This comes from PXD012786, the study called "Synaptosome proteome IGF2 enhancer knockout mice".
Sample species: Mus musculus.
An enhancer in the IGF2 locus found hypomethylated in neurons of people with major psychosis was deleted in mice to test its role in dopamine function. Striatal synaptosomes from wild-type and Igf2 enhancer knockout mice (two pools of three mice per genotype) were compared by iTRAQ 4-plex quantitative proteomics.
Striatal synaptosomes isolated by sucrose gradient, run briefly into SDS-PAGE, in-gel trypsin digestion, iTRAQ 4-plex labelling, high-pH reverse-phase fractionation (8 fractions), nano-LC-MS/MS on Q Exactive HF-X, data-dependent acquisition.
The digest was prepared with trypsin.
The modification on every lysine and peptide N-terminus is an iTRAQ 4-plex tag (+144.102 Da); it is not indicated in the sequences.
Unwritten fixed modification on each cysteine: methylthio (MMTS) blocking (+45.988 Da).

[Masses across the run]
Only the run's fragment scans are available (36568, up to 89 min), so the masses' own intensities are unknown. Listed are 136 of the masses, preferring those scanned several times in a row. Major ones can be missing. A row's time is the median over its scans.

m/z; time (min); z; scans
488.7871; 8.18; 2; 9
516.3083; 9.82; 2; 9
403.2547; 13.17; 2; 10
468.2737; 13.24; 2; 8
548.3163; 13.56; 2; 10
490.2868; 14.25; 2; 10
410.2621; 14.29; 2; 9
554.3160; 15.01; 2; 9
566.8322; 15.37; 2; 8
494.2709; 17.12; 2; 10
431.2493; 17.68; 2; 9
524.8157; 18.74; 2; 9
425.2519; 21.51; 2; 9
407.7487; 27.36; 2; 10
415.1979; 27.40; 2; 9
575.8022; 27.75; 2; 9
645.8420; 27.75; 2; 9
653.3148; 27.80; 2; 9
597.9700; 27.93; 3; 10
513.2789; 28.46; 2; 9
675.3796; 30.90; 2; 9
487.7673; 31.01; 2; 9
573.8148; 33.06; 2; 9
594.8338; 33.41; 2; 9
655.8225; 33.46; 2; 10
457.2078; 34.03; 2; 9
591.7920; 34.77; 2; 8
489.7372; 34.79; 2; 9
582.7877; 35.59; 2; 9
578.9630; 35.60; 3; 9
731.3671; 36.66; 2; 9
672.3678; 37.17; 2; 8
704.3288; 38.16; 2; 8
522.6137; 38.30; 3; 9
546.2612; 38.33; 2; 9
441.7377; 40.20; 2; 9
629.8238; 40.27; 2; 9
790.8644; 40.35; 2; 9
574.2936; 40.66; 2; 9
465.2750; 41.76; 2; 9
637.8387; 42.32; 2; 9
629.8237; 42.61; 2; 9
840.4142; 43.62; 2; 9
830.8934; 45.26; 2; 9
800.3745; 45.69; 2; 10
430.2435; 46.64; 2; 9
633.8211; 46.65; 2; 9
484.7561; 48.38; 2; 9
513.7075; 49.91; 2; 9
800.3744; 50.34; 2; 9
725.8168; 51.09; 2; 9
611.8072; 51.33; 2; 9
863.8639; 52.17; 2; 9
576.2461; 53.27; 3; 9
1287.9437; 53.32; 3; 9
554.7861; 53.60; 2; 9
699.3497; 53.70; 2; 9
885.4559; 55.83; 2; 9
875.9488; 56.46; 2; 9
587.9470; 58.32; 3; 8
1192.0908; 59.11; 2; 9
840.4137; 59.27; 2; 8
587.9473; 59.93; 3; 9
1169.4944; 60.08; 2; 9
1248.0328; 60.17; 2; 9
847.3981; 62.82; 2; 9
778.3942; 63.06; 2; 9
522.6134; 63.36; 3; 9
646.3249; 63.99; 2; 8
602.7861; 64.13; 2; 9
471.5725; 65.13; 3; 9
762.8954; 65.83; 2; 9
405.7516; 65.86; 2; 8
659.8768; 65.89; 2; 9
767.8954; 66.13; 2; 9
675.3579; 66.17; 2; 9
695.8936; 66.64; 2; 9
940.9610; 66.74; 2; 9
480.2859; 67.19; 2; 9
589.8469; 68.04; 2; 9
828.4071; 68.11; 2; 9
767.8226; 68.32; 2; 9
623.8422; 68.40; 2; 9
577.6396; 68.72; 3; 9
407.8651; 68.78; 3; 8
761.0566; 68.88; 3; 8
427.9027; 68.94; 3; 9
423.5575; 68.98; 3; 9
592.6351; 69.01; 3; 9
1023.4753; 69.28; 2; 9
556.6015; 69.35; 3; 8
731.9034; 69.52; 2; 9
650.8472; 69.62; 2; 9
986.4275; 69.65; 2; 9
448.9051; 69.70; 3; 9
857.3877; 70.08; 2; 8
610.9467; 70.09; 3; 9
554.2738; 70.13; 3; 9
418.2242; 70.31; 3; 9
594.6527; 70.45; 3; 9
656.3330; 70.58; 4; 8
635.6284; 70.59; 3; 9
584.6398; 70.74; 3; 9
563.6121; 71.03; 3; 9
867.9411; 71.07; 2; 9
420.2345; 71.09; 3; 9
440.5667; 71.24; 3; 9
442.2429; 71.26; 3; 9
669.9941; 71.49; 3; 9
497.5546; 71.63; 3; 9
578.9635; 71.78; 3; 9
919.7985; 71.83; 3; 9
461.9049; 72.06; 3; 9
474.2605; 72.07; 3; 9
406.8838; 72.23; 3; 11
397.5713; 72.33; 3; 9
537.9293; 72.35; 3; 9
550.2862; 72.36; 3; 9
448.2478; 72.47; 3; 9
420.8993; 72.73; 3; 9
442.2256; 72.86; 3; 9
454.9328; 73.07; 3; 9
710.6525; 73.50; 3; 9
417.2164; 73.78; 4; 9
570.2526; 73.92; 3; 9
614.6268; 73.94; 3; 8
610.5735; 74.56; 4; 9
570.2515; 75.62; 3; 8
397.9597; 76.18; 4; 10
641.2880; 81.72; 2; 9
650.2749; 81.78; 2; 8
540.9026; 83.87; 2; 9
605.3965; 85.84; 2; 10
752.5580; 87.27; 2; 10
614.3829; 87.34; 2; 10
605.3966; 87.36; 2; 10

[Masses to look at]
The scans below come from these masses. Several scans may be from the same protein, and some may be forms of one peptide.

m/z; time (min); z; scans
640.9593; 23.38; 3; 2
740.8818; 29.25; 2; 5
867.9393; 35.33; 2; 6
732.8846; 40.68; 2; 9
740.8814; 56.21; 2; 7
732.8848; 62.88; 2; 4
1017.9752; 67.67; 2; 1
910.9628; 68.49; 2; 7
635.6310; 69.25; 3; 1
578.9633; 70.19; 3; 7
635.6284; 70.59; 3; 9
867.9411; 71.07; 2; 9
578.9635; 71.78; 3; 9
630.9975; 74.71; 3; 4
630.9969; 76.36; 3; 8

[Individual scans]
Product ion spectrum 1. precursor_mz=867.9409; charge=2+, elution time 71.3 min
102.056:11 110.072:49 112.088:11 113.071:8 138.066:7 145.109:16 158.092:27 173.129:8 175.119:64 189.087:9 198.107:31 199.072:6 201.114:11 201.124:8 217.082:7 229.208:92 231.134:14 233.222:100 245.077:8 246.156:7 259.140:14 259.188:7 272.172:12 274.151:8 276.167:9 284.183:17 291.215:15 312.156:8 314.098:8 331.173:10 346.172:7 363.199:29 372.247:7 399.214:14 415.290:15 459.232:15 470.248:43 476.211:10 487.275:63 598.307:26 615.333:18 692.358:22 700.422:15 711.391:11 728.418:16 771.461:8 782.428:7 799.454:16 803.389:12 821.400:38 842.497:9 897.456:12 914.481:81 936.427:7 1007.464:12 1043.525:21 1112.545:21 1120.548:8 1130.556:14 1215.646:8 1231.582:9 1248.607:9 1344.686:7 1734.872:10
Fragment ions: 102.06 [imm(E)]; 112.09 [imm(R-NH3)]; 145.11 [intact tag]; 158.09 [y1-NH3]; 173.13 [internal SL-CO]; 175.12 [y1]; 189.09 [internal ST]; 199.07 [internal ES-H2O]; 201.12 [internal SL]; 217.08 [internal ES]; 245.08 [internal DE]; 259.14 [y2-NH3]; 276.17 [y2]; 346.17 [y3-NH3]; 363.20 [y3]; 372.25 [b2]; 470.25 [b3-NH3]; 487.28 [b3]; 598.31 [b4-NH3]; 615.33 [b4]; 692.36 [y6]; 700.42 [a5]; 711.39 [b5-NH3]; 728.42 [b5]; 771.46 [a6]; 782.43 [b6-NH3]; 799.45 [b6]; 803.39 [y7-H2O]; 821.40 [y7]; 897.46 [b7-NH3]; 914.48 [b7]; 936.43 [y8]; 1007.46 [y9]; 1043.53 [b8]; 1112.55 [b9-H2O]; 1120.55 [y10]; 1130.56 [b9]; 1231.58 [y11-NH3]; 1248.61 [y11]; 1734.87 [precursor]
Putative IDs: {"RADQLADESLESTR": "99%"}

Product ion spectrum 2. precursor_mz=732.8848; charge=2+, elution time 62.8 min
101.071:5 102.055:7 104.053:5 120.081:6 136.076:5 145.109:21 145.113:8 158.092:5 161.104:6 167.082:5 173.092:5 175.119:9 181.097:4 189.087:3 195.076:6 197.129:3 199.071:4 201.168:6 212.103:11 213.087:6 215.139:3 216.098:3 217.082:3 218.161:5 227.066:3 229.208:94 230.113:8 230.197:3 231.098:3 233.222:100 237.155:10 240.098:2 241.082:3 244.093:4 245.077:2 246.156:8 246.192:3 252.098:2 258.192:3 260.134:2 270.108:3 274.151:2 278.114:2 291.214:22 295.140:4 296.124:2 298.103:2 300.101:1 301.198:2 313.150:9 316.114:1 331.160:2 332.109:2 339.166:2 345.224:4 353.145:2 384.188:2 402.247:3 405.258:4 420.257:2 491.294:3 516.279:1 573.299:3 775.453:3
Fragment ions: 101.07 [imm(Q)]; 102.06 [imm(E)]; 104.05 [imm(M)]; 145.11 [intact tag]; 230.20 [a1]; 258.19 [b1]; 291.21 [y1]; 405.26 [y2]; 516.28 [b3]; 573.30 [b4]
Putative IDs: {"IEEGMDQINK": "90%"}

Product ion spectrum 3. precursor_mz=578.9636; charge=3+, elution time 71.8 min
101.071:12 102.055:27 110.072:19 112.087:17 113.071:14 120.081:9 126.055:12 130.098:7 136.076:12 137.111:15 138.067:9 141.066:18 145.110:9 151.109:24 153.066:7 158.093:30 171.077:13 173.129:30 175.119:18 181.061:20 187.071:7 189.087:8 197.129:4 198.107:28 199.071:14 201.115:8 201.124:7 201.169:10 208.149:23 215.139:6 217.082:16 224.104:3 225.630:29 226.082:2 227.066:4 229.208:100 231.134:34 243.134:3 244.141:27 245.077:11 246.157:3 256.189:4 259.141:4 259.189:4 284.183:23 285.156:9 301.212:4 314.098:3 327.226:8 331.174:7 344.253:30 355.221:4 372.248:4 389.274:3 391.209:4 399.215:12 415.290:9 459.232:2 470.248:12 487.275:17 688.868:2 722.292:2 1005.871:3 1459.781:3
The same neutral mass as scan 1, at another charge. The peaks in common include scan 1's b2, b3 and y1.
Fragment ions: 101.07 [imm(Q)]; 102.06 [imm(E)]; 112.09 [imm(R-NH3)]; 145.11 [intact tag]; 151.11 [b1++]; 158.09 [y1-NH3]; 175.12 [y1]; 244.14 [b3++]; 259.14 [y2-NH3]; 301.21 [b1]; 344.25 [a2]; 355.22 [b2-NH3]; 372.25 [b2]; 470.25 [b3-NH3]; 487.28 [b3]
Putative IDs: {"RADQLADESLESTR": "90%"}

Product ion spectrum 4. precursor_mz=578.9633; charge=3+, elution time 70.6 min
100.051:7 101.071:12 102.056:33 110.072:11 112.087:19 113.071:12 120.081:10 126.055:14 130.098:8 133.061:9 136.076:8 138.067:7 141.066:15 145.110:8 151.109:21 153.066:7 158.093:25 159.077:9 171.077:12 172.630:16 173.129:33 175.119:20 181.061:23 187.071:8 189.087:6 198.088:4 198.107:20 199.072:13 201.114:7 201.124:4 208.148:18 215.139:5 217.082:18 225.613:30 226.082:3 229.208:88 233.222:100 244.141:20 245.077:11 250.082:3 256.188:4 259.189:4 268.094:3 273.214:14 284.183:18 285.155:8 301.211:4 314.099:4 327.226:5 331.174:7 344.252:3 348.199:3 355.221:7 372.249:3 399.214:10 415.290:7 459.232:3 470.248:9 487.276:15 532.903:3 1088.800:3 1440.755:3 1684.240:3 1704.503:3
The same neutral mass as scan 1, in a different charge state. Shared peaks include that scan's b2, b3 and y1.
Fragment ions: 101.07 [imm(Q)]; 102.06 [imm(E)]; 112.09 [imm(R-NH3)]; 145.11 [intact tag]; 151.11 [b1++]; 158.09 [y1-NH3]; 175.12 [y1]; 244.14 [b3++]; 273.21 [a1]; 301.21 [b1]; 344.25 [a2]; 355.22 [b2-NH3]; 372.25 [b2]; 470.25 [b3-NH3]; 487.28 [b3]
Putative IDs: {"RADQLADESLESTR": "85%"}

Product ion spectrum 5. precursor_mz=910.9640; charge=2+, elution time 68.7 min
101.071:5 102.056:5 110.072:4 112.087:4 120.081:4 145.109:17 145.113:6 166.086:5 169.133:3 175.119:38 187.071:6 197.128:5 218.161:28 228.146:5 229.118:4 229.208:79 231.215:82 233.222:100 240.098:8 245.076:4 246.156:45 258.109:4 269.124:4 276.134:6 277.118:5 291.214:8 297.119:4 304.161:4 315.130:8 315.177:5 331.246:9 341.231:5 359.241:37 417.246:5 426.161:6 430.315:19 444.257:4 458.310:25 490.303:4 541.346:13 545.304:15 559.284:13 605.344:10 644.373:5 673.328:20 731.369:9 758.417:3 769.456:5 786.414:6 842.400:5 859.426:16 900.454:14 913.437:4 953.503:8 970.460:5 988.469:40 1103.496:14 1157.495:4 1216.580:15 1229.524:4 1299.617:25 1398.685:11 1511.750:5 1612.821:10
Fragment ions: 101.07 [imm(Q)]; 102.06 [imm(E)]; 112.09 [imm(R-NH3)]; 145.11 [intact tag]; 175.12 [y1]; 218.16 [a1]; 246.16 [b1]; 297.12 [internal EQG-H2O]; 304.16 [y2]; 315.13 [internal EQG]; 331.25 [a2]; 341.23 [b2-H2O]; 359.24 [b2]; 417.25 [y3]; 430.32 [a3]; 458.31 [b3]; 541.35 [b4-CH4SO]; 545.30 [y4]; 605.34 [b4]; 731.37 [y6]; 769.46 [b6-CH4SO]; 842.40 [y7-NH3]; 859.43 [y7]; 970.46 [y8-H2O]; 988.47 [y8]; 1103.50 [y9]; 1216.58 [y10]; 1299.62 [y11-CH4SO]; 1398.69 [y12-CH4SO]
Putative IDs: {"TLVM(ox)LDEQGEQLER": "99%"}

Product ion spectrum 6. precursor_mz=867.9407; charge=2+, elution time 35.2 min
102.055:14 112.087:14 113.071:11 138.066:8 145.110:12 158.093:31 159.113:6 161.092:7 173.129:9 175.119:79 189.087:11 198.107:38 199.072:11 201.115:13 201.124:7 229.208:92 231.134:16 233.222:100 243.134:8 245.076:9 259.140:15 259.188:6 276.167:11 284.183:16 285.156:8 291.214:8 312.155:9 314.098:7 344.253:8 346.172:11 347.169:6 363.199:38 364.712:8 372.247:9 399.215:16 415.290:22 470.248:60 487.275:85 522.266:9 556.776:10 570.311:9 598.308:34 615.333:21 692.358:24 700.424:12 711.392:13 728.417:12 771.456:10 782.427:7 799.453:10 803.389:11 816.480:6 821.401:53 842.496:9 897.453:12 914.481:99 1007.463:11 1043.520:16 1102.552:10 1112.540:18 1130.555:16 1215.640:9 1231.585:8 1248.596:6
Same precursor as scan 1, but 36 min earlier. The peaks in common include that scan's b9, y1, y2, y3, y6, y7, y9 and y11.
Fragment ions: 102.06 [imm(E)]; 112.09 [imm(R-NH3)]; 145.11 [intact tag]; 158.09 [y1-NH3]; 161.09 [internal ST-CO]; 173.13 [internal SL-CO]; 175.12 [y1]; 189.09 [internal ST]; 201.12 [internal SL]; 243.13 [internal LE]; 245.08 [internal DE]; 259.14 [y2-NH3]; 276.17 [y2]; 344.25 [a2]; 346.17 [y3-NH3]; 363.20 [y3]; 372.25 [b2]; 470.25 [b3-NH3]; 487.28 [b3]; 522.27 [b8++]; 556.78 [b9-H2O++]; 598.31 [b4-NH3]; 615.33 [b4]; 692.36 [y6]; 700.42 [a5]; 711.39 [b5-NH3]; 728.42 [b5]; 771.46 [a6]; 782.43 [b6-NH3]; 799.45 [b6]; 803.39 [y7-H2O]; 821.40 [y7]; 897.45 [b7-NH3]; 914.48 [b7]; 1007.46 [y9]; 1043.52 [b8]; 1112.54 [b9-H2O]; 1130.56 [b9]; 1231.59 [y11-NH3]; 1248.60 [y11]
Putative IDs: {"RADQLADESLESTR": "99%"}

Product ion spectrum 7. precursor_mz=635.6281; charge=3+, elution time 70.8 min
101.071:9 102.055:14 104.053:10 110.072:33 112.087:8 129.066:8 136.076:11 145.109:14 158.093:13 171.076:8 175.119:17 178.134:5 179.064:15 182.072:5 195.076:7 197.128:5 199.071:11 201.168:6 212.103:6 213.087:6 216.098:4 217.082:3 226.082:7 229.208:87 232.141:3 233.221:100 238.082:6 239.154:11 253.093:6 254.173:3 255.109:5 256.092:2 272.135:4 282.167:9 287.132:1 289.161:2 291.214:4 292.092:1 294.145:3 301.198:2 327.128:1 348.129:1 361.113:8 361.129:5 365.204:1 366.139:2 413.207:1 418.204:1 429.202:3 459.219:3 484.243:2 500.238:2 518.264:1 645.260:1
Fragment ions: 101.07 [imm(Q)]; 102.06 [imm(E)]; 104.05 [imm(M)]; 110.07 [imm(H)]; 112.09 [imm(R-NH3)]; 145.11 [intact tag]; 158.09 [y1-NH3]; 175.12 [y1]; 254.17 [a1]; 272.14 [y2-NH3]; 282.17 [b1]; 289.16 [y2]; 413.21 [b2]; 429.20 [y7-H2O++]; 484.24 [b3]; 518.26 [y4]
Putative IDs: {"HMALDM(ox)GNEIDTQNR": "70%", "HM(ox)ALDMGNEIDTQNR": "20%"}
The site of the modification is ambiguous.

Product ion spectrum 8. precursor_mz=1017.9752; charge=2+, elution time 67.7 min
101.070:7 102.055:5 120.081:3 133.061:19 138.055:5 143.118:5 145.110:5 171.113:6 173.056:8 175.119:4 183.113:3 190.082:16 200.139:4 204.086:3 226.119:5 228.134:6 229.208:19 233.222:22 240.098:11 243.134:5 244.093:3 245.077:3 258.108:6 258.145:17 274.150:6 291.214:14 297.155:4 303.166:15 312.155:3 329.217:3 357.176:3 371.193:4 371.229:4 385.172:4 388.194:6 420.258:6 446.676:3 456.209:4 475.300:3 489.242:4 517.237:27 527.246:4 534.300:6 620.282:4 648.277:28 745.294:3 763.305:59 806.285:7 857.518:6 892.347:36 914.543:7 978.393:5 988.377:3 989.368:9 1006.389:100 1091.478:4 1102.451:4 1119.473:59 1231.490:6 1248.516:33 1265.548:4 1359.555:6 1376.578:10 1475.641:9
Fragment ions: 101.07 [imm(Q)]; 102.06 [imm(E)]; 133.06 [y1]; 143.12 [internal GI-CO]; 145.11 [intact tag]; 171.11 [internal GI]; 173.06 [y2-NH3]; 190.08 [y2]; 200.14 [internal NL-CO]; 228.13 [internal NL]; 240.10 [internal EQ-H2O]; 243.13 [internal LE]; 244.09 [internal NE]; 245.08 [internal DE]; 258.11 [internal EQ]; 258.15 [internal SGI]; 274.15 [b1]; 303.17 [y3]; 357.18 [internal ENL]; 371.19 [internal LEQ]; 371.23 [internal SGII]; 388.19 [b2]; 489.24 [a3]; 517.24 [b3]; 620.28 [a4]; 648.28 [b4]; 745.29 [b5-H2O]; 763.31 [b5]; 892.35 [b6]; 978.39 [a7]; 988.38 [b7-H2O]; 989.37 [b7-NH3]; 1006.39 [b7]; 1091.48 [a8]; 1102.45 [b8-NH3]; 1119.47 [b8]; 1231.49 [b9-NH3]; 1248.52 [b9]; 1359.56 [b10-NH3]; 1376.58 [b10]; 1475.64 [b11]
Putative IDs: {"ENEMDENLEQVSGIIGN": "99%"}

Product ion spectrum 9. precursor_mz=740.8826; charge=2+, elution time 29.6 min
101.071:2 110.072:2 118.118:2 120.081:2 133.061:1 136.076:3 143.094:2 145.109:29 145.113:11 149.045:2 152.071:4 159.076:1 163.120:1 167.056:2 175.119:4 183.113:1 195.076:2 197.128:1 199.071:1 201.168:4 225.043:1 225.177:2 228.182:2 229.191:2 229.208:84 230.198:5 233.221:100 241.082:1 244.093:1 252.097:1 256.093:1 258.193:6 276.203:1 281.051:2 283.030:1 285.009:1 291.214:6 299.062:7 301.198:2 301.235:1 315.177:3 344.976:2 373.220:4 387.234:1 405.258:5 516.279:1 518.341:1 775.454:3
Compared with scan 2, the neutral mass is about 16.00 Da heavier. Recurring here: scan 2's b1, b3, y1 and y2.
Fragment ions: 101.07 [imm(Q)]; 145.11 [intact tag]; 230.20 [a1]; 258.19 [b1]; 291.21 [y1]; 387.23 [b2]; 405.26 [y2]; 516.28 [b3]; 518.34 [y3]
Putative IDs: {"IEEGM(ox)DQINK": "90%"}

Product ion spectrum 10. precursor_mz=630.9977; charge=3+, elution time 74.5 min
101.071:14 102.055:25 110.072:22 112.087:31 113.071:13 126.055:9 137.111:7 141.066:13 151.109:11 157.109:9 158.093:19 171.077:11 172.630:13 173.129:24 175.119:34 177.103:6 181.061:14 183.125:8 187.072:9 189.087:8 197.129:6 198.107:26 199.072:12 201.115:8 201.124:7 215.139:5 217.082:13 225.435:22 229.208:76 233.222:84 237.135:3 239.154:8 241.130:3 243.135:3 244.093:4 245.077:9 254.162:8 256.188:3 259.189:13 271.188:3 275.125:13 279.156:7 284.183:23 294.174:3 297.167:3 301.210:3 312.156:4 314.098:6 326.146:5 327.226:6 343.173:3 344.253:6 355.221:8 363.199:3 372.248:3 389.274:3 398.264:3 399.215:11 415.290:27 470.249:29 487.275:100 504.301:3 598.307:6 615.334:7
Against scan 3, the neutral mass is about 156.10 Da heavier. Recurring here: that scan's b1, b1++, b2, b3 and y1.
Fragment ions: 101.07 [imm(Q)]; 102.06 [imm(E)]; 112.09 [imm(R-NH3)]; 151.11 [b1++]; 157.11 [y1-H2O]; 158.09 [y1-NH3]; 175.12 [y1]; 301.21 [b1]; 344.25 [a2]; 355.22 [b2-NH3]; 372.25 [b2]; 470.25 [b3-NH3]; 487.28 [b3]; 598.31 [b4-NH3]; 615.33 [b4]
Putative IDs: {"RADQLADESLESTRR": "90%"}

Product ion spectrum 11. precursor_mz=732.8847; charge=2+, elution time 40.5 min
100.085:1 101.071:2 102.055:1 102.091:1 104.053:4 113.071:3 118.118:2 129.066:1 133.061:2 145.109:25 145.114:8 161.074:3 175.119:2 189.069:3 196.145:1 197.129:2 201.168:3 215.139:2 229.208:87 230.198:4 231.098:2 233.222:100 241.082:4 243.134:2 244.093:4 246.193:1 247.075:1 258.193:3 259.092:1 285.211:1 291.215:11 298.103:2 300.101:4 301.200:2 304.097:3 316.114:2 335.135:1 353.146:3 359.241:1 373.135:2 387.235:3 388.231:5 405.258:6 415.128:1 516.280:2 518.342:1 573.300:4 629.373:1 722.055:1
The same precursor as scan 2, but 22 min earlier. Recurring here: that scan's b1, b3, b4, y1 and y2.
Fragment ions: 101.07 [imm(Q)]; 102.06 [imm(E)]; 104.05 [imm(M)]; 145.11 [intact tag]; 230.20 [a1]; 258.19 [b1]; 291.22 [y1]; 359.24 [a2]; 387.24 [b2]; 388.23 [y2-NH3]; 405.26 [y2]; 516.28 [b3]; 518.34 [y3]; 573.30 [b4]; 629.37 [y4-NH3]
Putative IDs: {"IEEGMDQINK": "90%"}

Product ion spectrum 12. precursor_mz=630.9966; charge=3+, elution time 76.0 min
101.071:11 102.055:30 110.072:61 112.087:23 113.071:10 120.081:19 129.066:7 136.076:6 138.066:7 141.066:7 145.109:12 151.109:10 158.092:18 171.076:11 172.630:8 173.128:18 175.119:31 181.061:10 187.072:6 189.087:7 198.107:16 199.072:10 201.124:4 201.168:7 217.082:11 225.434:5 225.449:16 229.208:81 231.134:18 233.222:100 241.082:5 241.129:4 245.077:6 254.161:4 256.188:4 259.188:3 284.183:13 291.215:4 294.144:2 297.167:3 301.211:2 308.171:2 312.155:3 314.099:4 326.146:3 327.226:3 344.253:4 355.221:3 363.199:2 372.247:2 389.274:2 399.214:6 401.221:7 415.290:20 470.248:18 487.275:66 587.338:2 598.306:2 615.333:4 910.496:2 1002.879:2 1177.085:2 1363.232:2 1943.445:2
The same precursor as scan 10, but 2 min later. Shared peaks include that scan's b1, b1++, b2, b3, b4 and y1.
Fragment ions: 101.07 [imm(Q)]; 102.06 [imm(E)]; 112.09 [imm(R-NH3)]; 145.11 [intact tag]; 151.11 [b1++]; 158.09 [y1-NH3]; 175.12 [y1]; 301.21 [b1]; 308.17 [b4++]; 344.25 [a2]; 355.22 [b2-NH3]; 372.25 [b2]; 470.25 [b3-NH3]; 487.28 [b3]; 587.34 [a4]; 598.31 [b4-NH3]; 615.33 [b4]
Putative IDs: {"RADQLADESLESTRR": "90%"}

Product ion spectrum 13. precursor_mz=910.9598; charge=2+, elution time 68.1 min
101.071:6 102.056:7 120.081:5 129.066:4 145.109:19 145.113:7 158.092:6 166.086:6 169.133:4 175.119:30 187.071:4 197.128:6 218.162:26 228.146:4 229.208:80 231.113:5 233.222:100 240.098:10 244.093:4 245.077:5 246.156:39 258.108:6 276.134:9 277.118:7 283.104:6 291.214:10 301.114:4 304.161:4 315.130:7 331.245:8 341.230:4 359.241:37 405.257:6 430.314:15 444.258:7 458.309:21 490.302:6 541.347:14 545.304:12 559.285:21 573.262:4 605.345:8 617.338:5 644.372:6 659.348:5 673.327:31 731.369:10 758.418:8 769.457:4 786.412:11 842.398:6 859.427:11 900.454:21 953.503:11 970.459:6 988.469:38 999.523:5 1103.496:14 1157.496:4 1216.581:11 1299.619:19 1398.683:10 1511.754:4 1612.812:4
The same precursor as scan 5. The peaks in common include scan 5's y1, y2, y4, y6, y7, y8, y9 and y10.
Fragment ions: 101.07 [imm(Q)]; 102.06 [imm(E)]; 145.11 [intact tag]; 158.09 [y1-NH3]; 175.12 [y1]; 218.16 [a1]; 246.16 [b1]; 304.16 [y2]; 315.13 [internal EQG]; 331.25 [a2]; 341.23 [b2-H2O]; 359.24 [b2]; 430.31 [a3]; 458.31 [b3]; 541.35 [b4-CH4SO]; 545.30 [y4]; 605.35 [b4]; 731.37 [y6]; 769.46 [b6-CH4SO]; 842.40 [y7-NH3]; 859.43 [y7]; 970.46 [y8-H2O]; 988.47 [y8]; 1103.50 [y9]; 1216.58 [y10]; 1299.62 [y11-CH4SO]; 1398.68 [y12-CH4SO]
Putative IDs: {"TLVM(ox)LDEQGEQLER": "99%"}

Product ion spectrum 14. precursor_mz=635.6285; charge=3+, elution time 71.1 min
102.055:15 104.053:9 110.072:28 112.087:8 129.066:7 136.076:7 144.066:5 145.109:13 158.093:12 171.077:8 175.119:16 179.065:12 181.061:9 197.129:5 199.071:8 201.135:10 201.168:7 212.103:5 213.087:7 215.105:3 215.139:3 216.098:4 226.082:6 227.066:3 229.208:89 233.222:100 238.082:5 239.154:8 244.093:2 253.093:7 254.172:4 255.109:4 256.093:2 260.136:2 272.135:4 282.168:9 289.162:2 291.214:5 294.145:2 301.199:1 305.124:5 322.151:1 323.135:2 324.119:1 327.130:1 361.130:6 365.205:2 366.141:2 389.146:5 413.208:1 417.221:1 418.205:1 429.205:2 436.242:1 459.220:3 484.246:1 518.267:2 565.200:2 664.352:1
Fragment ions: 102.06 [imm(E)]; 104.05 [imm(M)]; 110.07 [imm(H)]; 112.09 [imm(R-NH3)]; 145.11 [intact tag]; 158.09 [y1-NH3]; 175.12 [y1]; 254.17 [a1]; 272.14 [y2-NH3]; 282.17 [b1]; 289.16 [y2]; 413.21 [b2]; 417.22 [y3]; 429.21 [y7-H2O++]; 484.25 [b3]; 518.27 [y4]
Putative IDs: {"HMALDM(ox)GNEIDTQNR": "85%", "HM(ox)ALDMGNEIDTQNR": "15%"}
The site of the modification is ambiguous.

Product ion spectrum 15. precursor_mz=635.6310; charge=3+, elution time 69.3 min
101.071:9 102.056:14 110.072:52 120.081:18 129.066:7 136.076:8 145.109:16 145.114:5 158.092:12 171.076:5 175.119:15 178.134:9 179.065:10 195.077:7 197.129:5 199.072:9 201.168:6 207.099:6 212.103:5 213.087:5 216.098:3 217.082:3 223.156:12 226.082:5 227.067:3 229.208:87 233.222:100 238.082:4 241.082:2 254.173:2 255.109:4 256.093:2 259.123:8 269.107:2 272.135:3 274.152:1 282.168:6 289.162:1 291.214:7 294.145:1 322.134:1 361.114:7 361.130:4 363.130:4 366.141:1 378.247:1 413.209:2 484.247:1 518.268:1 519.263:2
The same precursor as scan 14, but 2 min earlier. The peaks in common include that scan's b1, b2, b3, y1, y2 and y4.
Fragment ions: 101.07 [imm(Q)]; 102.06 [imm(E)]; 110.07 [imm(H)]; 145.11 [intact tag]; 158.09 [y1-NH3]; 175.12 [y1]; 254.17 [a1]; 272.14 [y2-NH3]; 282.17 [b1]; 289.16 [y2]; 413.21 [b2]; 484.25 [b3]; 518.27 [y4]
Putative IDs: {"HMALDM(ox)GNEIDTQNR": "90%"}

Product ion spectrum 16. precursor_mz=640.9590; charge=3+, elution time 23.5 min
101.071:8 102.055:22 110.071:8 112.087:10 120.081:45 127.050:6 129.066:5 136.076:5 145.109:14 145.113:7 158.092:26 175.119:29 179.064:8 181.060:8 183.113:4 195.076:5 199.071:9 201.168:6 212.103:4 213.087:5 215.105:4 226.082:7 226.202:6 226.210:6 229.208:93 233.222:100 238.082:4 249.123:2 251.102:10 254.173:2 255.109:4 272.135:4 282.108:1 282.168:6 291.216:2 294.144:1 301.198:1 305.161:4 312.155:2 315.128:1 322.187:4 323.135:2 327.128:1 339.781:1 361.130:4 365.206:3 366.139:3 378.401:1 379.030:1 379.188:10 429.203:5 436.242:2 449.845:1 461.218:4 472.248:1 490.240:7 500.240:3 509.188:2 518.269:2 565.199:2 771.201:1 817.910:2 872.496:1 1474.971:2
Against scan 15, the neutral mass is about 15.98 Da heavier. Recurring here: scan 15's b1, y1 and y4. Moved by the same mass: scan 15's b2 to 429.20, b3 to 500.24.
Fragment ions: 101.07 [imm(Q)]; 102.06 [imm(E)]; 110.07 [imm(H)]; 112.09 [imm(R-NH3)]; 145.11 [intact tag]; 158.09 [y1-NH3]; 175.12 [y1]; 215.11 [b2++]; 254.17 [a1]; 272.14 [y2-NH3]; 282.17 [b1]; 365.21 [b2-CH4SO]; 429.20 [b2]; 436.24 [b3-CH4SO]; 472.25 [a3]; 500.24 [b3]; 518.27 [y4]
Putative IDs: {"HM(ox)ALDM(ox)GNEIDTQNR": "90%"}

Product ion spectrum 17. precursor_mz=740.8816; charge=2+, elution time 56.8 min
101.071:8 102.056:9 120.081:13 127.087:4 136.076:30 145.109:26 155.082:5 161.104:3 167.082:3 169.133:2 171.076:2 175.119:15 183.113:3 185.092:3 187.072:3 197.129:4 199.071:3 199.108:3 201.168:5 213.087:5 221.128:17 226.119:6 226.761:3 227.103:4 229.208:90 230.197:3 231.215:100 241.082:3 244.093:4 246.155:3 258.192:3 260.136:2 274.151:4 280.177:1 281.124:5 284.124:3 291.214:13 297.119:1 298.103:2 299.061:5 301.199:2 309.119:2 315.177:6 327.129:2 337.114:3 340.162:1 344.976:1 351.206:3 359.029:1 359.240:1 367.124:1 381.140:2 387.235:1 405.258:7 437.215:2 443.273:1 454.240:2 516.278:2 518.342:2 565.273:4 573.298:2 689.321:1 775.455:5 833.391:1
Same precursor as scan 9, but 27 min later. Recurring here: scan 9's b1, b2, b3, y1, y2 and y3.
Fragment ions: 101.07 [imm(Q)]; 102.06 [imm(E)]; 145.11 [intact tag]; 230.20 [a1]; 258.19 [b1]; 291.21 [y1]; 359.24 [a2]; 387.24 [b2]; 405.26 [y2]; 516.28 [b3]; 518.34 [y3]; 573.30 [b4]
Putative IDs: {"IEEGM(ox)DQINK": "90%"}

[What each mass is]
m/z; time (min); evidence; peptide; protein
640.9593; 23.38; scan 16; HM(ox)ALDM(ox)GNEIDTQNR; Snap25
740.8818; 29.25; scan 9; IEEGM(ox)DQINK; Snap25 (or a close relative)
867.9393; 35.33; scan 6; RADQLADESLESTR; Snap25
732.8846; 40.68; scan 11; IEEGMDQINK; Snap25 (or a close relative)
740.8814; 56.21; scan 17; IEEGM(ox)DQINK; Snap25 (or a close relative)
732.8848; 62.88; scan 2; IEEGMDQINK; Snap25 (or a close relative)
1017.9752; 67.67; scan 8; ENEMDENLEQVSGIIGN; Snap25
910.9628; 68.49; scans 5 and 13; TLVM(ox)LDEQGEQLER; Snap25
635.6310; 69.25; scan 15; HMALDM(ox)GNEIDTQNR; Snap25
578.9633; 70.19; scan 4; RADQLADESLESTR; Snap25
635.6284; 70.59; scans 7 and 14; HMALDM(ox)GNEIDTQNR (site uncertain); Snap25
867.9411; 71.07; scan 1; RADQLADESLESTR; Snap25
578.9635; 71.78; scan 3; RADQLADESLESTR; Snap25
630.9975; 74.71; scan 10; RADQLADESLESTRR; Snap25
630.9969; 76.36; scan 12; RADQLADESLESTRR; Snap25

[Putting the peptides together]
- Scans 1, 2, 3, 4, 5, 6, 7, 8, 9, 10, 11, 12, 13, 14, 15, 16 and 17: 6 peptides of Synaptosomal-associated protein 25 (Snap25, P60879). These scans cover residues 17-31, 46-69, 143-159 and 162-176 of its 206 residues. 1 of the peptides could also come from a close relative.